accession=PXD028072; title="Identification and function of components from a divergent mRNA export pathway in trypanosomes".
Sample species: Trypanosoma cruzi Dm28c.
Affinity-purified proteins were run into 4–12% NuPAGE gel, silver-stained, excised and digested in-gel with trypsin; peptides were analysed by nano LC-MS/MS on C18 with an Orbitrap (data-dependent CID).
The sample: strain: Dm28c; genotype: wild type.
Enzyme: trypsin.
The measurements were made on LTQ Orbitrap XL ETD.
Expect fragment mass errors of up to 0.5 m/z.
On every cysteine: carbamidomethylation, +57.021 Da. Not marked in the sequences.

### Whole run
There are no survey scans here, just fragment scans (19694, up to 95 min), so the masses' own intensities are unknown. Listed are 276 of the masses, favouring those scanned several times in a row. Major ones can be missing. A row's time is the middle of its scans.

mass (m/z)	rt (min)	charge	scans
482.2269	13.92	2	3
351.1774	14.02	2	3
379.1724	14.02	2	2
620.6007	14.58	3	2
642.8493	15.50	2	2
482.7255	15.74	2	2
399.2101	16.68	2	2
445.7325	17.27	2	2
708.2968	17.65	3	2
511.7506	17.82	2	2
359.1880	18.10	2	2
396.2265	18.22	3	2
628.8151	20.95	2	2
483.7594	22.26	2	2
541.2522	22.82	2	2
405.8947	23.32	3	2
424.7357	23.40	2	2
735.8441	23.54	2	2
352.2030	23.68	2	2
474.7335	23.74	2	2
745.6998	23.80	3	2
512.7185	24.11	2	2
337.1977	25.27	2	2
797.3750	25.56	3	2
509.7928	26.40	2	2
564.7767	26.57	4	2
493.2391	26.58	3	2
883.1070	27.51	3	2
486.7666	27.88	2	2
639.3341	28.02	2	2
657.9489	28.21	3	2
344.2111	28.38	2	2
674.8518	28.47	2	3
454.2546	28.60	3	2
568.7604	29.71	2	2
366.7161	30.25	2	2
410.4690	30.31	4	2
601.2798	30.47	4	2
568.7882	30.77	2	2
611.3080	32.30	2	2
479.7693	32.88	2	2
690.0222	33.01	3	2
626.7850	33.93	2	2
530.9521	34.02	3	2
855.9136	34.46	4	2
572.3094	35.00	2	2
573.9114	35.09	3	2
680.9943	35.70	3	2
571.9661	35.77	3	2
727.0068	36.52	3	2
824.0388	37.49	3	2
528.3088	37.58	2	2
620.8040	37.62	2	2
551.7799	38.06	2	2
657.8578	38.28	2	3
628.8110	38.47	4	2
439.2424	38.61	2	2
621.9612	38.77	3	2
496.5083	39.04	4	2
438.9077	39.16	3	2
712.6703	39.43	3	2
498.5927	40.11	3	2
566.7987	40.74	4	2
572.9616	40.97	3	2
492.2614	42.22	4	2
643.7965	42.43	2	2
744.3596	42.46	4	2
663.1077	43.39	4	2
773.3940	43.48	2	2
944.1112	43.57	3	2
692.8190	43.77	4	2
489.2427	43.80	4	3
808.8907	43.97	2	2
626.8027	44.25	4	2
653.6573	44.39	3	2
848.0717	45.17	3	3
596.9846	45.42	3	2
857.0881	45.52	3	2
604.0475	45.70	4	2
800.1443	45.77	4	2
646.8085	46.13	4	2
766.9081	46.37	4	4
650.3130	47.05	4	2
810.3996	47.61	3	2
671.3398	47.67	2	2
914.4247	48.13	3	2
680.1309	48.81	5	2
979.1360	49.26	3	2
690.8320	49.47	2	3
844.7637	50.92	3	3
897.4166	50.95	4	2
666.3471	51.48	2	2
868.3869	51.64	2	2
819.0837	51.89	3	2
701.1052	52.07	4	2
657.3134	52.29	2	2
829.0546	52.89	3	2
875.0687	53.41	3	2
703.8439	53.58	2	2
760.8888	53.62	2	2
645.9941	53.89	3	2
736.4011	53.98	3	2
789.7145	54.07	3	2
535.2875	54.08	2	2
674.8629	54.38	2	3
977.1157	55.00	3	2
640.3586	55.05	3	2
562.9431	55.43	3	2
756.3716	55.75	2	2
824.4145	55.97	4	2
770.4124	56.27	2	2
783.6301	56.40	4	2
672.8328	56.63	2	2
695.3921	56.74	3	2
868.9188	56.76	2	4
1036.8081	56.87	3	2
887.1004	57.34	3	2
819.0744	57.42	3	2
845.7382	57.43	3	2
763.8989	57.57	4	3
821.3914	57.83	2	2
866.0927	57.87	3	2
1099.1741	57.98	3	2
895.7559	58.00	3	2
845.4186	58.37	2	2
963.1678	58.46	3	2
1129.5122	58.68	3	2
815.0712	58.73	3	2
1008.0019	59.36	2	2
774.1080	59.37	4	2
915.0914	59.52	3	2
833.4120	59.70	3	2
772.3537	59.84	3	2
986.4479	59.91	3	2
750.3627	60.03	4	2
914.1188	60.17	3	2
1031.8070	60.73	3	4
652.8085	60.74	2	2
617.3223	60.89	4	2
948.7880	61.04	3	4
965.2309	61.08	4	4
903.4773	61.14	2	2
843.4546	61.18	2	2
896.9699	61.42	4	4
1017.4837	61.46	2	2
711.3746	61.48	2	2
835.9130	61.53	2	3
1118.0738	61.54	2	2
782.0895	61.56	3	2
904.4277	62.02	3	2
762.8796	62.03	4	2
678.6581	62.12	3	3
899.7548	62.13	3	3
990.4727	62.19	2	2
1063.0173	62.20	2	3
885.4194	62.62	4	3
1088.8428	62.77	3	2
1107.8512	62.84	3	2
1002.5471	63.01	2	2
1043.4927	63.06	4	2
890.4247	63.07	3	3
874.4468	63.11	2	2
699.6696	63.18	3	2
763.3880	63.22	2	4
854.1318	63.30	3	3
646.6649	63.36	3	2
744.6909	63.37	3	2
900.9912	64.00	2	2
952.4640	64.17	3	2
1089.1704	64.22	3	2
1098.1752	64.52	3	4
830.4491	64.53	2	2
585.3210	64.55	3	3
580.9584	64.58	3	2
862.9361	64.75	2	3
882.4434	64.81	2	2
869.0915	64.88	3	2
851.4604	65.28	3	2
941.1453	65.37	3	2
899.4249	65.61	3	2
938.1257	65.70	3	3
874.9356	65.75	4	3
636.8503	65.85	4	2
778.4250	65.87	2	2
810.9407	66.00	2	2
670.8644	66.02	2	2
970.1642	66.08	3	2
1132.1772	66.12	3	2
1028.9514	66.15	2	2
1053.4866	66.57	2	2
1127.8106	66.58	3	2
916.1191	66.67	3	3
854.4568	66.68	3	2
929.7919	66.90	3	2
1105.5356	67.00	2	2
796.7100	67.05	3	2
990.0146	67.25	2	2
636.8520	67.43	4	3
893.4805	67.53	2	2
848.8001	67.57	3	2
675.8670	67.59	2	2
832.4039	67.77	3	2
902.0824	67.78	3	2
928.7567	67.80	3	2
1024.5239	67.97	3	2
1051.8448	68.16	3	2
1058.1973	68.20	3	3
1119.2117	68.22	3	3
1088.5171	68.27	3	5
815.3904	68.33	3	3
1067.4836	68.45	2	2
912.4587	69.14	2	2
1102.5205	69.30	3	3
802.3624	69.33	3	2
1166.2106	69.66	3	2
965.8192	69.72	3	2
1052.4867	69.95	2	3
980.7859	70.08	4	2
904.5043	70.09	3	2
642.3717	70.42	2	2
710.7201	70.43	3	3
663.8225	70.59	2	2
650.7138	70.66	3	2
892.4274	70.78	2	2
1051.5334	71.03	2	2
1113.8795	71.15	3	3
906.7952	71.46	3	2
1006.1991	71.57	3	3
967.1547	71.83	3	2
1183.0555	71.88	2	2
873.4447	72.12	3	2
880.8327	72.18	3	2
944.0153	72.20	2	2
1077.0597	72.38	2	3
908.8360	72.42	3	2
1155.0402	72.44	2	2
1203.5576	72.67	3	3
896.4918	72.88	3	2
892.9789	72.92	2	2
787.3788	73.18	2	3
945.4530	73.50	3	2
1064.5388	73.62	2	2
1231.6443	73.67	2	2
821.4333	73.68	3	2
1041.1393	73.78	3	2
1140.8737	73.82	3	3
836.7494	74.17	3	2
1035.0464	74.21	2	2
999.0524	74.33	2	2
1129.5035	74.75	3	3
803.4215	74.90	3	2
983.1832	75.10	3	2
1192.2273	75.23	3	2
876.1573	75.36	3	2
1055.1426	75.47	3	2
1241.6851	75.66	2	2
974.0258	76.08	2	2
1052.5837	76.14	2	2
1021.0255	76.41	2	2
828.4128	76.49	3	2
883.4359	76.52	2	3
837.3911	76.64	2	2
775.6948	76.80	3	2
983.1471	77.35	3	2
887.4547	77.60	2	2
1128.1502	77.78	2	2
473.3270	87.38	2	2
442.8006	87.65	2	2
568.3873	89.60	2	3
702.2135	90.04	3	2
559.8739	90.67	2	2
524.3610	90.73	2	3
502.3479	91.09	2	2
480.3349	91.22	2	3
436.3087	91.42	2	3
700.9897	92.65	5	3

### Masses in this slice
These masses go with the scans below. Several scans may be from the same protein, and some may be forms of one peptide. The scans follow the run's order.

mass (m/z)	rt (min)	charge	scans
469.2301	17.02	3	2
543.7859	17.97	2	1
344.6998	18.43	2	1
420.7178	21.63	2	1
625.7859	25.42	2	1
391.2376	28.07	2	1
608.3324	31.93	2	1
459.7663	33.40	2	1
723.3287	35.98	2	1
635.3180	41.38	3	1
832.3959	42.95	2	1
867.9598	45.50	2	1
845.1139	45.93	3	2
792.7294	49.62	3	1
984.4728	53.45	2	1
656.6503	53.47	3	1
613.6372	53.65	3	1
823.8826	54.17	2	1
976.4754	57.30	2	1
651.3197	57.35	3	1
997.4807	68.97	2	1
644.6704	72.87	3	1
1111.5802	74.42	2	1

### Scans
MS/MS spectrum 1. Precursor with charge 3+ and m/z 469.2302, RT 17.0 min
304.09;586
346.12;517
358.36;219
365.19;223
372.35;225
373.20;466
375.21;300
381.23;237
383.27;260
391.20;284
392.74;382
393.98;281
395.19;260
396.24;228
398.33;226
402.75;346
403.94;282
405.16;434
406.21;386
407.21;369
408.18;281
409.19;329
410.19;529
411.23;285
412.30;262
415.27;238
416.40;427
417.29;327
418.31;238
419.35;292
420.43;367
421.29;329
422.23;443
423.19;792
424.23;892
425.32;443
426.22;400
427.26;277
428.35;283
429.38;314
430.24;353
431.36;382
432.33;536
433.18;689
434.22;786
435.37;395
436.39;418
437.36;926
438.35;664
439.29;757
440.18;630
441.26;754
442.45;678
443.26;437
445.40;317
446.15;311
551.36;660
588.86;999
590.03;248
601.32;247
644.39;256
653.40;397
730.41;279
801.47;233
Fragment ions: no assignments
Top candidate: no peptide assigned

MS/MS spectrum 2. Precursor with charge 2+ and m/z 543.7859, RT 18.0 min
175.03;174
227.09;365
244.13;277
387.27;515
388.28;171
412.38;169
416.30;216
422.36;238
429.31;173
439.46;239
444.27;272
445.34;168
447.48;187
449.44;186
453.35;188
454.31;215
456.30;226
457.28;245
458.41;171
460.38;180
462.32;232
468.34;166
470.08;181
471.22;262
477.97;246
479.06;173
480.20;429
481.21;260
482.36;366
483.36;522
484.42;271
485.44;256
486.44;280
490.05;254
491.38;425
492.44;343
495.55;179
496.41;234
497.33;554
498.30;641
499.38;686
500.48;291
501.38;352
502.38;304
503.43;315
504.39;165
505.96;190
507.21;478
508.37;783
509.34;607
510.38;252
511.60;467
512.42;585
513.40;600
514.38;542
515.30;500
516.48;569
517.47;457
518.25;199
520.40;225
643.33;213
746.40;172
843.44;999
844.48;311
Fragment ions: 175.03: y1 +R, 444.27: y4 +PAT, 746.40: y7 +SQS, 843.44: y8 +P, 422.36: y8++, 244.13: b2 +SR, 643.33: b6, 227.09: b2-NH3, 844.48: y8 13C
Top candidate: SRPSQSPATR (confidence 0.98)
Protein: Uncharacterized protein (TCDM_02978, V5DLD7)

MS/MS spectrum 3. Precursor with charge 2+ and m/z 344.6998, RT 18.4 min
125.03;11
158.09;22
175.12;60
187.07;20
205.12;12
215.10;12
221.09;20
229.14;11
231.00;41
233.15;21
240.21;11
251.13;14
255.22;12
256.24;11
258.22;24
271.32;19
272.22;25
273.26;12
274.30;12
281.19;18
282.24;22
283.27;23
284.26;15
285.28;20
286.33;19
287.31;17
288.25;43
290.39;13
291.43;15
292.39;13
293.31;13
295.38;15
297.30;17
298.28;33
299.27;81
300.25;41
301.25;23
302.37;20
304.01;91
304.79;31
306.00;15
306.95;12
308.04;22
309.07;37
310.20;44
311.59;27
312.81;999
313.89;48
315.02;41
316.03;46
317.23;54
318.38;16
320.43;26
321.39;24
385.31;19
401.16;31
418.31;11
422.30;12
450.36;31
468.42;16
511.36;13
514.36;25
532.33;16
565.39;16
Fragment ions: no assignments
Top candidate: unassigned

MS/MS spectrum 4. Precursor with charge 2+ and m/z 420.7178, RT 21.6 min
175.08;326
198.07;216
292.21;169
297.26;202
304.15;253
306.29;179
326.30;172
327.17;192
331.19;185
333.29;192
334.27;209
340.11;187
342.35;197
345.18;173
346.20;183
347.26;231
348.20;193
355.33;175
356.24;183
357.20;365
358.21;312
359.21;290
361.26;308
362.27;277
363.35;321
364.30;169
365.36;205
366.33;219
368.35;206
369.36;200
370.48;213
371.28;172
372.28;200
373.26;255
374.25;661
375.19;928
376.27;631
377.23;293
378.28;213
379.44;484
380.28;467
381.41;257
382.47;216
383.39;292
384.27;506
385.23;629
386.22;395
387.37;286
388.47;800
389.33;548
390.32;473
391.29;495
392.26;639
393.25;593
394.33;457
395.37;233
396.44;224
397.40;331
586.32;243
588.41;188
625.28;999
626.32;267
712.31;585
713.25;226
Fragment ions: 625.28: y5, 712.31: y6 +S, 198.07: b2-H2O, 626.32: y5 13C, 713.25: y6 13C
Top candidate: KSPFM[Oxidation]SK (confidence 0.65)
Protein: Cytochrome-c oxidase (TCDM_01197, V5BA06), if the peptide is right

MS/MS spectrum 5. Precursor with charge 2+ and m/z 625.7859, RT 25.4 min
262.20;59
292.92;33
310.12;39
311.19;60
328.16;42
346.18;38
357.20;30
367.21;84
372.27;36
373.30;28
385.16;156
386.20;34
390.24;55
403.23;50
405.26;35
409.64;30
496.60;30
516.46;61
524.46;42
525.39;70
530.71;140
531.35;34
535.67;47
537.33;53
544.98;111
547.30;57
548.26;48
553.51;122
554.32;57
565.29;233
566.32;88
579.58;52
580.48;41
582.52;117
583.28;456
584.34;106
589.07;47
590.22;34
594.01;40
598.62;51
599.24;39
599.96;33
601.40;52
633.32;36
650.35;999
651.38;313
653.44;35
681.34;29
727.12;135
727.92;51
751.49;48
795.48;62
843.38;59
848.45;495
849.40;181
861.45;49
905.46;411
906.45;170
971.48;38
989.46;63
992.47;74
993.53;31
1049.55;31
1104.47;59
Fragment ions: 262.20: y2 +DK, 390.24: y3 +Q, 650.35: y5 +PY, 751.49: y6 +T, 848.45: y7 +P, 905.46: y8 +G, 992.47: y9 +S, 1049.55: y10 +G, 582.52: y12++ +GG, 346.18: b5, 403.23: b6 +G, 601.40: b8 +PT, 861.45: b10 +PY, 989.46: b11 +Q, 1104.47: b12 +D, 372.27: y3-H2O, 633.32: y5-NH3, 367.21: y6-H2O++, 544.98: y11-H2O++, 328.16: b5-H2O, 385.16: b6-H2O, 583.28: b8-H2O, 843.38: b10-H2O, 971.48: b11-H2O, 386.20: b6-H2O 13C, 584.34: b8-H2O 13C, 651.38: y5 13C, 849.40: y7 13C, 906.45: y8 13C, 993.53: y9 13C
Top candidate: SGGGSGPTPYQDK (confidence 0.99)
Protein: Cytochrome-c oxidase (TCDM_01197, V5BA06)

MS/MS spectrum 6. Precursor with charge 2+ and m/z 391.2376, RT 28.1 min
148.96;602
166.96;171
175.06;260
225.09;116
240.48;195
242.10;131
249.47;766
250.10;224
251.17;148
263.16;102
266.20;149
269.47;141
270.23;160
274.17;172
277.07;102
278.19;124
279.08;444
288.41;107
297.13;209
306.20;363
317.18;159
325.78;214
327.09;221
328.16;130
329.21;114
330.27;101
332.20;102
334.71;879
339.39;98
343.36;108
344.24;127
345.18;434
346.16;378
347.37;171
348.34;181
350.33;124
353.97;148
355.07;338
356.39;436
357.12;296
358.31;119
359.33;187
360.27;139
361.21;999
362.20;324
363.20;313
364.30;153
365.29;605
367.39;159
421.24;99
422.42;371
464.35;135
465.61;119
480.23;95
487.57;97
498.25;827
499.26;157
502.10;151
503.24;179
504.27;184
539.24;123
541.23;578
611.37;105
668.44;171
Fragment ions: 175.06: y1 +R, 274.17: y2 +V, 361.21: y3 +S, 498.25: y4 +H, 611.37: y5 +L, 306.20: y5++, 668.44: y6 +G, 334.71: y6++, 421.24: b4, 266.20: b3-H2O, 362.20: y3 13C, 499.26: y4 13C
Top candidate: LGLHSVR (confidence 0.99)
Protein: ADP-ribosylation factor (C3747_268g40, A0A2V2VG45)

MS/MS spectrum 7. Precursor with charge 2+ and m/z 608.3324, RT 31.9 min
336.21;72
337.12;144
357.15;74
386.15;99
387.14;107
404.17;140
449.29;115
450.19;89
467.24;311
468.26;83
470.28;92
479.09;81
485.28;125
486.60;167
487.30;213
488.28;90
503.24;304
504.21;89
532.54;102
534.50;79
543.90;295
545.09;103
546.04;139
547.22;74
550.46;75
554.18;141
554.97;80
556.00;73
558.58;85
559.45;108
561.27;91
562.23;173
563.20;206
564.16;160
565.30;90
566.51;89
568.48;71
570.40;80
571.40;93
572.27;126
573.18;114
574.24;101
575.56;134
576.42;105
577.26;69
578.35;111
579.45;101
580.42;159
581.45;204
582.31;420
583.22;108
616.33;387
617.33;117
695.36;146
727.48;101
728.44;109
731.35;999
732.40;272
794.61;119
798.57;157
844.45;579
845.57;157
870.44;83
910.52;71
Fragment ions: 404.17: y3 +QEK, 503.24: y4 +V, 616.33: y5 +I, 731.35: y6 +D, 844.45: y7 +I, 543.90: y9++ +NK, 485.28: b4, 386.15: y3-H2O, 387.14: y3-NH3, 467.24: b4-H2O, 582.31: b5-H2O, 695.36: b6-H2O, 504.21: y4 13C, 617.33: y5 13C, 732.40: y6 13C, 845.57: y7 13C
Top candidate: ENKIDIVQEK (confidence 0.99)
Protein: Uncharacterized protein (TCDM_02978, V5DLD7)

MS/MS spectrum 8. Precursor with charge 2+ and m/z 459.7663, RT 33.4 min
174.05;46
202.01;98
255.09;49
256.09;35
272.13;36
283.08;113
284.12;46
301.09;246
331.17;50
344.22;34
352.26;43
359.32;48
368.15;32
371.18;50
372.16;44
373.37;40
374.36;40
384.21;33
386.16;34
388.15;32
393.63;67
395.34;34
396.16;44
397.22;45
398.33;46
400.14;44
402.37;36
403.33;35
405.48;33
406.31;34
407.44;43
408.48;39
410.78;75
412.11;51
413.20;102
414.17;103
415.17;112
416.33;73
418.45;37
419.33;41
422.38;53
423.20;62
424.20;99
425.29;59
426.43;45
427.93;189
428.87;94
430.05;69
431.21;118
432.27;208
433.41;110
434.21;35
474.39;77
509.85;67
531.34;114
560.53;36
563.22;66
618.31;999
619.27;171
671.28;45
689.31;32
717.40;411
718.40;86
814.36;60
Fragment ions: 331.17: y3 +IAK, 432.27: y4 +T, 531.34: y5 +V, 618.31: y6 +S, 717.40: y7 +V, 202.01: b2 +NS, 301.09: b3 +V, 388.15: b4 +S, 414.17: y4-H2O, 415.17: y4-NH3, 283.08: b3-H2O, 371.18: b4-NH3, 174.05: a2, 619.27: y6 13C, 718.40: y7 13C
Top candidate: NSVSVTIAK (confidence 0.99)
Protein: Uncharacterized protein (TCDM_02978, V5DLD7)

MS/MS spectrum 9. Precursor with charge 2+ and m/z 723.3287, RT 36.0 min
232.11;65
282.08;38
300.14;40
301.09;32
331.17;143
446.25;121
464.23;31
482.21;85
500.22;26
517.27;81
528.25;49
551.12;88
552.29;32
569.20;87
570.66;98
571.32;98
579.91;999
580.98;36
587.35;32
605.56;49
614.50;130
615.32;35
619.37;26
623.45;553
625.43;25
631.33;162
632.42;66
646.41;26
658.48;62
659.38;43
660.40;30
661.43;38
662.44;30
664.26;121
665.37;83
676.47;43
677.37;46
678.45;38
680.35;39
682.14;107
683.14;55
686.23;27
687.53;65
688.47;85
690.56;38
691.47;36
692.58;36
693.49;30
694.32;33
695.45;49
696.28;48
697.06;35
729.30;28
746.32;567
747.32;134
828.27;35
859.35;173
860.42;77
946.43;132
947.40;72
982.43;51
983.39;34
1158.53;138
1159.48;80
Fragment ions: 232.11: y2 +GR, 331.17: y3 +V, 446.25: y4 +D, 517.27: y5 +A, 631.33: y6 +N, 746.32: y7 +D, 859.35: y8 +I, 946.43: y9 +S, 1158.53: y11 +PD, 579.91: y11++, 623.45: y12++ +S, 587.35: b6, 729.30: y7-NH3, 614.50: y12-H2O++, 482.21: b5-H2O, 569.20: b6-H2O, 982.43: b10-H2O, 632.42: y6 13C, 747.32: y7 13C, 860.42: y8 13C, 947.40: y9 13C, 1159.48: y11 13C
Top candidate: EASPDSIDNADVGR (confidence 0.99)
Protein: Putative tubulin cofactor C domain-containing protein RP2 (C4B63_4g322, A0A2V2W243)

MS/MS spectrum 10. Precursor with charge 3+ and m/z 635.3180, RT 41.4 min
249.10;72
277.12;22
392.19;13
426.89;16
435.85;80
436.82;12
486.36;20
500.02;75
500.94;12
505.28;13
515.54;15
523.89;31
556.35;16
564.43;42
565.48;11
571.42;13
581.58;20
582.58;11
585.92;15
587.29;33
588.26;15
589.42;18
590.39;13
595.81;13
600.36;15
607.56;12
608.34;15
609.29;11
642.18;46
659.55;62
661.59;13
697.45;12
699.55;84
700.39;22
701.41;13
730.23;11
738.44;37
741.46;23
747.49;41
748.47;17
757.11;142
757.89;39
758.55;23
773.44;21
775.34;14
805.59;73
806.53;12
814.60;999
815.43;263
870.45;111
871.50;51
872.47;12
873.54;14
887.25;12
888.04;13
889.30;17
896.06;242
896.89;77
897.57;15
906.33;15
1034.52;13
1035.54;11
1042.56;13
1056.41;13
Fragment ions: 587.29: y5, 773.44: y7 +GE, 870.45: y8 +P, 435.85: y8++, 500.02: y9++ +K, 642.18: y12++ +GNL, 699.55: y13++ +D, 757.11: y14++ +D, 814.60: y15++ +D, 896.06: y16++ +Y, 277.12: b2 +IY, 659.55: b12++, 805.59: y15-H2O++, 249.10: a2, 588.26: y5 13C, 871.50: y8 13C
Top candidate: IYDDDGNLKPGETTLPR (confidence 0.99)
Protein: Uncharacterized protein (TCDM_02978, V5DLD7)

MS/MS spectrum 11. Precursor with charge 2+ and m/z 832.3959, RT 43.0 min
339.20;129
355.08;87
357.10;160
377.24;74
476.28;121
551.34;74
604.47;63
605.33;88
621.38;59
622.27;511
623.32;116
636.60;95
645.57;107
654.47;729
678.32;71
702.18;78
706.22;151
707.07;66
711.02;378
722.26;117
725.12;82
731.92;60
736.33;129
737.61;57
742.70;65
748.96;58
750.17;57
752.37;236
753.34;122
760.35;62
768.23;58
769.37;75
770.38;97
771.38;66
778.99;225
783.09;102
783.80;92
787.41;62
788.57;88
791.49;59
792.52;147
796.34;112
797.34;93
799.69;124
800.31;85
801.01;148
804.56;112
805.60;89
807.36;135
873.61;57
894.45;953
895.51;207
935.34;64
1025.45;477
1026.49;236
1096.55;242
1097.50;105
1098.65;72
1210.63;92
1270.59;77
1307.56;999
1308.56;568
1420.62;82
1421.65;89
Fragment ions: 377.24: y3 +TEK, 476.28: y4 +V, 605.33: y5 +E, 706.22: y6 +T, 807.36: y7 +T, 894.45: y8 +S, 1025.45: y9 +M, 1096.55: y10 +A, 1210.63: y11 +N, 1307.56: y12 +P, 654.47: y12++, 1420.62: y13 +L, 711.02: y13++, 357.10: b3 +QDL, 770.38: b7, 339.20: b3-H2O, 551.34: b5-NH3, 621.38: b6-H2O, 622.27: b6-NH3, 752.37: b7-H2O, 1270.59: b12-NH3, 623.32: b6-NH3 13C, 707.07: y6 13C, 753.34: b7-H2O 13C, 895.51: y8 13C, 1026.49: y9 13C, 1097.50: y10 13C, 1308.56: y12 13C, 1421.65: y13 13C
Top candidate: QDLPNAMSTTEVTEK (confidence 0.99)
Protein: ADP-ribosylation factor (C3747_268g40, A0A2V2VG45)

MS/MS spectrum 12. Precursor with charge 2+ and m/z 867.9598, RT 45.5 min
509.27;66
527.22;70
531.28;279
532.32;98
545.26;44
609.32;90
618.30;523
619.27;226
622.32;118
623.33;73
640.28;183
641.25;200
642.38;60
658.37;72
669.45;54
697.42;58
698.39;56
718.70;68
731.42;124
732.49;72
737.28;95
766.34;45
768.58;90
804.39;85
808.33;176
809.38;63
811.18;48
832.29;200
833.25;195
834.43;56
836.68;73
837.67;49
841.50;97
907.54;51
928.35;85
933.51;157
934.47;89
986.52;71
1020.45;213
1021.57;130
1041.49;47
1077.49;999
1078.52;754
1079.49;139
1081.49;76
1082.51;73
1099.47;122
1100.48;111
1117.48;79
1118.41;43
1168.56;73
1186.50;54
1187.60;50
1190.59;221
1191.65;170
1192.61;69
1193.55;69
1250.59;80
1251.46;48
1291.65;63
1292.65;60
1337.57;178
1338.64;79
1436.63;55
Fragment ions: 531.28: y5, 618.30: y6 +S, 731.42: y7 +I, 832.29: y8 +T, 933.51: y9 +T, 1020.45: y10 +S, 1077.49: y11 +G, 1190.59: y12 +I, 1291.65: y13 +T, 545.26: b5, 658.37: b6 +I, 1117.48: b11, 527.22: b5-H2O, 640.28: b6-H2O, 641.25: b6-NH3, 986.52: b10-H2O, 1099.47: b11-H2O, 1186.50: b12-H2O, 532.32: y5 13C, 619.27: y6 13C, 642.38: b6-NH3 13C, 732.49: y7 13C, 934.47: y9 13C, 1021.57: y10 13C, 1078.52: y11 13C, 1118.41: b11 13C, 1191.65: y12 13C, 1292.65: y13 13C
Top candidate: VENTTIGSTTISPSSLK (confidence 0.99)
Protein: Putative tubulin cofactor C domain-containing protein RP2 (C4B63_4g322, A0A2V2W243)

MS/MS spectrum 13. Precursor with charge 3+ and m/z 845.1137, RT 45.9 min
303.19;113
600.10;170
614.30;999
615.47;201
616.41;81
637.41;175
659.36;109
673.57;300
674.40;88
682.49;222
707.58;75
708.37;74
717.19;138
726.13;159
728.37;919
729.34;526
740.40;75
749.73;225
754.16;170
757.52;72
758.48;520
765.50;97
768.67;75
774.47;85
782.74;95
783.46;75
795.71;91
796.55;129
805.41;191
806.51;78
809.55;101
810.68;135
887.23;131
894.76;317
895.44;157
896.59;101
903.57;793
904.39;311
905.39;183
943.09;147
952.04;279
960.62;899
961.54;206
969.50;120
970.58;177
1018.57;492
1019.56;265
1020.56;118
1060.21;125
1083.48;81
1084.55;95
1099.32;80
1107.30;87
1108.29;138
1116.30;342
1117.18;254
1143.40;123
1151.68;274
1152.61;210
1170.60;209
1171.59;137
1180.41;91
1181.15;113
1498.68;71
Fragment ions: 303.19: y3 +AGR, 614.30: y6 +PTL, 728.37: y7 +N, 969.50: y9 +QI, 1083.48: y10 +N, 1170.60: y11 +S, 659.36: y12++ +F, 758.48: y14++ +PT, 637.41: b6, 1018.57: b10, 682.49: b13++ +PTF, 726.13: b14++ +S, 782.74: b15++ +N, 903.57: b17++ +QI, 960.62: b18++ +N, 1116.30: b21++ +PTL, 1151.68: b22++ +A, 1498.68: y14-NH3, 673.57: b13-H2O++, 1107.30: b21-H2O++, 805.41: a8, 1180.41: b23++ or y23-H2O++, 615.47: y6 13C, 729.34: y7 13C, 1019.56: b10 13C, 1171.59: y11 13C
Top candidate: RPPQSAPVANPTFSNQINPTLAGR (confidence 0.99)
Protein: Putative tubulin cofactor C domain-containing protein RP2 (C4B63_4g322, A0A2V2W243)

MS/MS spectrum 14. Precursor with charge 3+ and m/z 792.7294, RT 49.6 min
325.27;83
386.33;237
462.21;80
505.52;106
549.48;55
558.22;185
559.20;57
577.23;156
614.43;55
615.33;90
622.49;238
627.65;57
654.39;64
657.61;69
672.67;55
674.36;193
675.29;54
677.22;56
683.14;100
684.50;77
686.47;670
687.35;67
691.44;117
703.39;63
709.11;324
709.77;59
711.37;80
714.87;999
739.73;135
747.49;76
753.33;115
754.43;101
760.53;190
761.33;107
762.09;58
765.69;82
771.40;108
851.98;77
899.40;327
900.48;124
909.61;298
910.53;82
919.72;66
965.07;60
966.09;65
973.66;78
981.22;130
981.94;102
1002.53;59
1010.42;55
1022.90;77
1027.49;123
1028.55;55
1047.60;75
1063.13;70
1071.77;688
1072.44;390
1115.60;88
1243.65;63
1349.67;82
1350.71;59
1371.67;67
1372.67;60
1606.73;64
Fragment ions: 462.21: y3 +TWR, 577.23: y4 +D, 674.36: y5 +P, 771.40: y6 +P, 386.33: y6++, 899.40: y7 +Q, 1027.49: y8 +Q, 909.61: y15++, 973.66: y16++ +Q, 1022.90: y17++ +V, 1071.77: y18++ +P, 714.87: y18+++, 1349.67: b12, 753.33: y6-H2O, 1010.42: y8-NH3, 739.73: b13++ or y12-H2O++, 1028.55: y8 13C, 1350.71: b12 13C
Top candidate: AYPVQPHSLNELQQPPDTWR (confidence 0.99)
Protein: Cytochrome-c oxidase (TCDM_01197, V5BA06)

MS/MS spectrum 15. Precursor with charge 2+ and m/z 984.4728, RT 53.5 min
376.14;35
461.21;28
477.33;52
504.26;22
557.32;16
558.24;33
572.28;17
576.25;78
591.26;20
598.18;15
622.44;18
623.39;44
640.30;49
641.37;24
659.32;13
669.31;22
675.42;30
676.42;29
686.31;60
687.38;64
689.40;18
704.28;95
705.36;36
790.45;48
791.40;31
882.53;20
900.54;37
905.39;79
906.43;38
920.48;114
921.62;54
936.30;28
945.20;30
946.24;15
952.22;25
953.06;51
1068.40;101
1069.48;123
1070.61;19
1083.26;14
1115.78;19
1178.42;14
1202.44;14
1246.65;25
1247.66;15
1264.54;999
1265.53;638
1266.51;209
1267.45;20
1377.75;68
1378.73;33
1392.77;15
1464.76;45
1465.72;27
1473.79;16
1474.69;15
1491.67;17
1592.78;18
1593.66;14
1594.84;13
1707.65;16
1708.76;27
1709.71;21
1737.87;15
Fragment ions: 477.33: y5, 576.25: y6 +V, 675.42: y7 +V, 790.45: y8 +D, 905.39: y9 +D, 1068.40: y10 +Y, 1264.54: y12 +PV, 1377.75: y13 +L, 1464.76: y14 +S, 504.26: b4, 591.26: b5 +S, 704.28: b6 +L, 900.54: b8 +PV, 1491.67: b13, 558.24: y6-H2O, 1246.65: y12-H2O, 686.31: b6-H2O, 687.38: b6-NH3, 1708.76: a16, 705.36: b6 13C, 791.40: y8 13C, 906.43: y9 13C, 1265.53: y12 13C, 1378.73: y13 13C, 1465.72: y14 13C
Top candidate: LM[Oxidation]DQSLPVYDDVVTGSGR (confidence 0.99)
Protein: Cytochrome-c oxidase (TCDM_01197, V5BA06)

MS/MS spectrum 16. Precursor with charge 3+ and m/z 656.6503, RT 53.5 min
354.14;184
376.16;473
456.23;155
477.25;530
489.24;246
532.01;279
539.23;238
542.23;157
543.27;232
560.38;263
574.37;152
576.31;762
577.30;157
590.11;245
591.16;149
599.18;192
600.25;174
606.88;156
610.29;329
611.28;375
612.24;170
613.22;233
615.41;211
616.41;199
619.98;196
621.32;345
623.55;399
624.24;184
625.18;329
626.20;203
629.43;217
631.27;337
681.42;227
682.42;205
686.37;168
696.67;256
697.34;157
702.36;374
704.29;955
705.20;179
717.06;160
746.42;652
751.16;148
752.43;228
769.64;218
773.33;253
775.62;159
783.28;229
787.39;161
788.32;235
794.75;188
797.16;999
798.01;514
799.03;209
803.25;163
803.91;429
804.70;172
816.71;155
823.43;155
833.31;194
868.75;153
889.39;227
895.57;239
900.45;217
The same neutral mass as scan 15, at another charge and at about the same time. The peaks in common include that scan's b6, b8, y5 and y6.
Fragment ions: 477.25: y5, 576.31: y6 +V, 704.29: b6, 900.45: b8 +PV, 746.42: b13++, 686.37: b6-H2O, 376.16: y4 or b3, 797.16: y15++ or b14++, 577.30: y6 13C, 705.20: b6 13C
Top candidate: LM[Oxidation]DQSLPVYDDVVTGSGR (confidence 0.90)
Protein: Cytochrome-c oxidase (TCDM_01197, V5BA06)

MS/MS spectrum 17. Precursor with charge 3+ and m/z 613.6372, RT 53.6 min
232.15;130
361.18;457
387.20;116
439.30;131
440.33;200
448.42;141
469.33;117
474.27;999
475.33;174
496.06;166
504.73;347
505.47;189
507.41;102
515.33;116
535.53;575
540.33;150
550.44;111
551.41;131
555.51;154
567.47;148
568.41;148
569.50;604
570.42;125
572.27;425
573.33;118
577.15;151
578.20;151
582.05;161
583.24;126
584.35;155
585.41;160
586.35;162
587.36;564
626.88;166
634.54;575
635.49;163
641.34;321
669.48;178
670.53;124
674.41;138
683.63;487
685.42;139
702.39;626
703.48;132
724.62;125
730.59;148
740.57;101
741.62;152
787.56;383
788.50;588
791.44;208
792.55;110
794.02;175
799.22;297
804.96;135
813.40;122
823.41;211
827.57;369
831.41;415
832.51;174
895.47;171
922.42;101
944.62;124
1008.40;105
Fragment ions: 232.15: y2 +GR, 361.18: y3 +E, 474.27: y4 +L, 587.36: y5 +L, 702.39: y6 +D, 831.41: y7 +E, 944.62: y8 +I, 634.54: y11++ +PPE, 827.57: y14++ +PEC, 572.27: b5, 895.47: b8 +PPE, 448.42: b8++, 1008.40: b9 +I, 504.73: b9++, 569.50: b10++ +E, 626.88: b11++ +D, 683.63: b12++ +L, 813.40: y7-H2O, 641.34: a6, 475.33: y4 13C, 573.33: b5 13C, 703.48: y6 13C, 832.51: y7 13C
Top candidate: GKPECPPEIEDLLEGR (confidence 0.99)
Protein: Putative tubulin cofactor C domain-containing protein RP2 (C4B63_4g322, A0A2V2W243)

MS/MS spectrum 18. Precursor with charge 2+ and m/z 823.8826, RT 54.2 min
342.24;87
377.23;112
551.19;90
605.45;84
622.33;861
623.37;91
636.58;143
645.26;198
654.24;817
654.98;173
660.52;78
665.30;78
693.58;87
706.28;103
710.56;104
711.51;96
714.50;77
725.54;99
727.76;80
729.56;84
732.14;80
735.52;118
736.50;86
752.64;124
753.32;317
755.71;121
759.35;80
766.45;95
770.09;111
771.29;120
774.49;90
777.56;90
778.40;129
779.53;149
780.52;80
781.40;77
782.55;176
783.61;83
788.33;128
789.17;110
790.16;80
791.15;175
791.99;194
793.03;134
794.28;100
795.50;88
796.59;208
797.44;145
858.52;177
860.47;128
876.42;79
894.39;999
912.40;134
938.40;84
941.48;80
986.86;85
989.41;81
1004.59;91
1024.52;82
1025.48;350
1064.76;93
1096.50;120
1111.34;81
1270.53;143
Relative to scan 11, this peptide measures about 17.03 Da lighter. Recurring here: scan 11's y3, y5, y6, y8, y9, y10 and y12++. Moved by the same mass: scan 11's b7 to 753.32.
Fragment ions: 377.23: y3 +TEK, 605.45: y5 +EV, 706.28: y6 +T, 894.39: y8 +ST, 1025.48: y9 +M, 1096.50: y10 +A, 654.24: y12++ +PN, 551.19: b5, 622.33: b6 +A, 753.32: b7 +M, 941.48: b9 +ST, 1270.53: b12 +TEV, 876.42: y8-H2O, 1024.52: b10-H2O, 623.37: b6 13C
Top candidate: [Gln->pyro-Glu]-QDLPNAMSTTEVTEK (confidence 0.99)
Protein: ADP-ribosylation factor (C3747_268g40, A0A2V2VG45)

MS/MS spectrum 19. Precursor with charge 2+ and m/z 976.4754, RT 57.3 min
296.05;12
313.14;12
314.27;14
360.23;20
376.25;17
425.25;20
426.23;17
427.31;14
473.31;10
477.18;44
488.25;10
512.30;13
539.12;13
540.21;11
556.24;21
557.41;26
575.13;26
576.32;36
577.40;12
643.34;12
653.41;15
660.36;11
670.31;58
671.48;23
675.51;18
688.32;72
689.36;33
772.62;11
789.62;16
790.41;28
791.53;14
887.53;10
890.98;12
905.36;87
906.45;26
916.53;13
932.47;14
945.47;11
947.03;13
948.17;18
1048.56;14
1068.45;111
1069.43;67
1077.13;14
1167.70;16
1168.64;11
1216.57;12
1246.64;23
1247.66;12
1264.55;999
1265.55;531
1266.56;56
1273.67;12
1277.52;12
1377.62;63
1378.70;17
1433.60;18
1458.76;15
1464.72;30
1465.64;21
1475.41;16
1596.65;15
Relative to scan 16, this peptide measures about 15.99 Da lighter. Recurring here: scan 16's y5 and y6. Moved by the same mass: scan 16's b6 to 688.32.
Fragment ions: 477.18: y5, 576.32: y6 +V, 790.41: y8 +DV, 905.36: y9 +D, 1068.45: y10 +Y, 1264.55: y12 +PV, 1377.62: y13 +L, 1464.72: y14 +S, 575.13: b5, 688.32: b6 +L, 1246.64: y12-H2O, 557.41: b5-H2O, 670.31: b6-H2O, 577.40: y6 13C, 671.48: b6-H2O 13C, 791.53: y8 13C, 906.45: y9 13C, 1069.43: y10 13C, 1265.55: y12 13C, 1378.70: y13 13C, 1465.64: y14 13C
Top candidate: LMDQSLPVYDDVVTGSGR (confidence 0.99)
Protein: Cytochrome-c oxidase (TCDM_01197, V5BA06)

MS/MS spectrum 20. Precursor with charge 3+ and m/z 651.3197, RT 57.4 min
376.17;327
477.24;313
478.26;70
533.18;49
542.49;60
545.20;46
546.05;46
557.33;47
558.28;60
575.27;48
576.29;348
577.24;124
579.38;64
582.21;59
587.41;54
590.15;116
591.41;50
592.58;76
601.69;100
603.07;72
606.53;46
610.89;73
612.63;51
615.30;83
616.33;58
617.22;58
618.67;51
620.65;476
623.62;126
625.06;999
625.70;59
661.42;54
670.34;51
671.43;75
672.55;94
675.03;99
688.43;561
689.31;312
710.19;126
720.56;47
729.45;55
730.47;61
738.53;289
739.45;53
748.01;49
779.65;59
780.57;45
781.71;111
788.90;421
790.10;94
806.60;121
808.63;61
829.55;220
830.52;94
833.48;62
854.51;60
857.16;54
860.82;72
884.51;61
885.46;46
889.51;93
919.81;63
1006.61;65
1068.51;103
The same neutral mass as scan 19, in a different charge state and at about the same time. Shared peaks include that scan's b5, b6, y5, y6 and y10.
Fragment ions: 376.17: y4, 477.24: y5 +T, 576.29: y6 +V, 1068.51: y10, 854.51: y16++, 575.27: b5, 688.43: b6 +L, 884.51: b8 +PV, 738.53: b13++, 788.90: b14++ +T, 889.51: b17++ +GSG, 670.34: b6-H2O, 478.26: y5 13C, 577.24: y6 13C
Top candidate: LMDQSLPVYDDVVTGSGR (confidence 0.99)
Protein: Cytochrome-c oxidase (TCDM_01197, V5BA06)

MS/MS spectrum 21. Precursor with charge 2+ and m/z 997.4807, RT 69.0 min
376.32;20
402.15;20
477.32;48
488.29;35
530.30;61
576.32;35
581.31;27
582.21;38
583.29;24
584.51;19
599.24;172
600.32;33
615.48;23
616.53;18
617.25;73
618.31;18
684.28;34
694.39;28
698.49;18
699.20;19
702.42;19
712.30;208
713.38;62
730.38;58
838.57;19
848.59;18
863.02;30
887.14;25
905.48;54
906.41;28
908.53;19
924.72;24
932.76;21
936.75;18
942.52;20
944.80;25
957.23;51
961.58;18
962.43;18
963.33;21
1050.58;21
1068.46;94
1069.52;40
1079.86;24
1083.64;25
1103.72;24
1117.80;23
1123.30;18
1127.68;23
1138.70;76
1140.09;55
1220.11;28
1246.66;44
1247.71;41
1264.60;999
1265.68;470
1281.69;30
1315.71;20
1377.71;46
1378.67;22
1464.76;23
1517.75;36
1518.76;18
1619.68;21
Relative to scan 20, the neutral mass is about 42.01 Da heavier. Shared peaks include that scan's y4, y5, y6 and y10. Moved by the same mass: that scan's b5 to 617.25, b6 to 730.38.
Fragment ions: 376.32: y4, 477.32: y5 +T, 576.32: y6 +V, 905.48: y9 +DDV, 1068.46: y10 +Y, 1264.60: y12 +PV, 1377.71: y13 +L, 1464.76: y14 +S, 402.15: b3 +[Acetyl]-LMD, 530.30: b4 +Q, 617.25: b5 +S, 730.38: b6 +L, 1517.75: b13, 1050.58: y10-H2O, 1246.66: y12-H2O, 599.24: b5-H2O, 712.30: b6-H2O, 618.31: b5 13C, 906.41: y9 13C, 1069.52: y10 13C, 1247.71: y12-H2O 13C, 1265.68: y12 13C, 1378.67: y13 13C, 1518.76: b13 13C
Top candidate: [Acetyl]-LMDQSLPVYDDVVTGSGR (confidence 0.85)
Protein: Cytochrome-c oxidase (TCDM_01197, V5BA06)

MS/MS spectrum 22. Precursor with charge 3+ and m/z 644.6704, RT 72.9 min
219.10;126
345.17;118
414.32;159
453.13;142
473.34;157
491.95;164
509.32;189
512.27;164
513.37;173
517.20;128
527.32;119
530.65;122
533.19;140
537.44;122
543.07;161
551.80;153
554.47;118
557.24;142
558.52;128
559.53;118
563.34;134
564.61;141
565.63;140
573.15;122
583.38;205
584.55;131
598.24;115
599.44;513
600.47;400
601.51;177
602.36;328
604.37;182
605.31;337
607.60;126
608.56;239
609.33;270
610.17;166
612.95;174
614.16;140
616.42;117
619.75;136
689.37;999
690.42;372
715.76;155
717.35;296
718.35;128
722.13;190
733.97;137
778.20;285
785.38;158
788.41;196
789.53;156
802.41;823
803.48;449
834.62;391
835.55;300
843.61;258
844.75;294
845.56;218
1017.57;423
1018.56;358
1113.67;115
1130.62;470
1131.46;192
Fragment ions: 473.34: y4, 602.36: y5 +E, 689.37: y6 +S, 802.41: y7 +L, 573.15: y10++ +NDI, 608.56: y11++ +A, 843.61: y15++, 604.37: b5, 717.35: b6 +I, 788.41: b7 +A, 1017.57: b9 +ND, 509.32: b9++, 1130.62: b10 +I, 599.44: y11-H2O++, 834.62: y15-H2O++, 219.10: a2, 345.17: y3 or y6++, 785.38: y7-NH3 or b14-H2O++, 690.42: y6 13C, 718.35: b6 13C, 803.48: y7 13C, 1131.46: b10 13C
Top candidate: VFLDEIANDILSEQTPK (confidence 0.99)
Protein: Replication factor C (TCDM_05960, V5BM57)

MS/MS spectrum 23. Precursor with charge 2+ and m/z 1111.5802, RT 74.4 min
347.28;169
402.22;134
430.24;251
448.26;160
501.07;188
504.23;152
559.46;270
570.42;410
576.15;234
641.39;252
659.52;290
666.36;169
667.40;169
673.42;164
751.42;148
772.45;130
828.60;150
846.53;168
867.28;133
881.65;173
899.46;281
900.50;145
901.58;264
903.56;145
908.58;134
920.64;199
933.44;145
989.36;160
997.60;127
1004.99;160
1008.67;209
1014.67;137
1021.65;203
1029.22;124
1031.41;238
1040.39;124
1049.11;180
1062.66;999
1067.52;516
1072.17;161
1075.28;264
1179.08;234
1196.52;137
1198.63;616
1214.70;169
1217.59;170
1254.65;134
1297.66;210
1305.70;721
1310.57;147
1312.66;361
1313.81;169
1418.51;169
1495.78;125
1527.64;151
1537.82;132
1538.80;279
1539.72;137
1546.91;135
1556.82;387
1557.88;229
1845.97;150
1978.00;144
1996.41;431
Fragment ions: no assignments
Top candidate: not identified

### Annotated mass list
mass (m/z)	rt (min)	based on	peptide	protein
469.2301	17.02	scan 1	no label	-
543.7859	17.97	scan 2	SRPSQSPATR	Uncharacterized protein (V5DLD7)
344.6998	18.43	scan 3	no label	-
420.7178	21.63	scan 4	KSPFM[Oxidation]SK (uncertain)	Cytochrome-c oxidase (V5BA06), if the peptide is right
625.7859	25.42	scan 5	SGGGSGPTPYQDK	Cytochrome-c oxidase (V5BA06)
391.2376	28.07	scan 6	LGLHSVR	ADP-ribosylation factor (A0A2V2VG45)
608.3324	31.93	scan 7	ENKIDIVQEK	Uncharacterized protein (V5DLD7)
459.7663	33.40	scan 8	NSVSVTIAK	Uncharacterized protein (V5DLD7)
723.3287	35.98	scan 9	EASPDSIDNADVGR	Putative tubulin cofactor C domain-containing protein RP2 (A0A2V2W243)
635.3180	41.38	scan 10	IYDDDGNLKPGETTLPR	Uncharacterized protein (V5DLD7)
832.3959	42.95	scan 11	QDLPNAMSTTEVTEK	ADP-ribosylation factor (A0A2V2VG45)
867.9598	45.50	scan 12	VENTTIGSTTISPSSLK	Putative tubulin cofactor C domain-containing protein RP2 (A0A2V2W243)
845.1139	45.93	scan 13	RPPQSAPVANPTFSNQINPTLAGR	Putative tubulin cofactor C domain-containing protein RP2 (A0A2V2W243)
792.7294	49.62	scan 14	AYPVQPHSLNELQQPPDTWR	Cytochrome-c oxidase (V5BA06)
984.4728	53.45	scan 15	LM[Oxidation]DQSLPVYDDVVTGSGR	Cytochrome-c oxidase (V5BA06)
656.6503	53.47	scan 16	LM[Oxidation]DQSLPVYDDVVTGSGR	Cytochrome-c oxidase (V5BA06)
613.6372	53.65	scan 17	GKPECPPEIEDLLEGR	Putative tubulin cofactor C domain-containing protein RP2 (A0A2V2W243)
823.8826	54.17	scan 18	[Gln->pyro-Glu]-QDLPNAMSTTEVTEK	ADP-ribosylation factor (A0A2V2VG45)
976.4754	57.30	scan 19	LMDQSLPVYDDVVTGSGR	Cytochrome-c oxidase (V5BA06)
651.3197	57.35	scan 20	LMDQSLPVYDDVVTGSGR	Cytochrome-c oxidase (V5BA06)
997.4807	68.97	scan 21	[Acetyl]-LMDQSLPVYDDVVTGSGR	Cytochrome-c oxidase (V5BA06)
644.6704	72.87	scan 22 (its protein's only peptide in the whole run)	VFLDEIANDILSEQTPK	Replication factor C (V5BM57) (rests on one peptide)
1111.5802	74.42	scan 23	no label	-

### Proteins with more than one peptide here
- Scans 2, 7, 8 and 10: 4 peptides of Uncharacterized protein (TCDM_02978, V5DLD7). These scans cover residues 26-51, 180-189 and 240-249 of its 264 residues.
- Scans 5, 14, 15, 16, 19, 20 and 21: 3 peptides of Cytochrome-c oxidase (TCDM_01197, V5BA06). These scans cover residues 89-121 and 129-146 of its 295 residues. Scan 4 may belong here too.
- Scans 6, 11 and 18: 2 peptides of ADP-ribosylation factor (C3747_268g40, A0A2V2VG45). These scans cover residues 128-149 of its 190 residues.
- Scans 9, 12, 13 and 17: 4 peptides of Putative tubulin cofactor C domain-containing protein RP2 (C4B63_4g322, A0A2V2W243). These scans cover residues 133-149, 333-348, 374-387 and 400-423 of its 458 residues.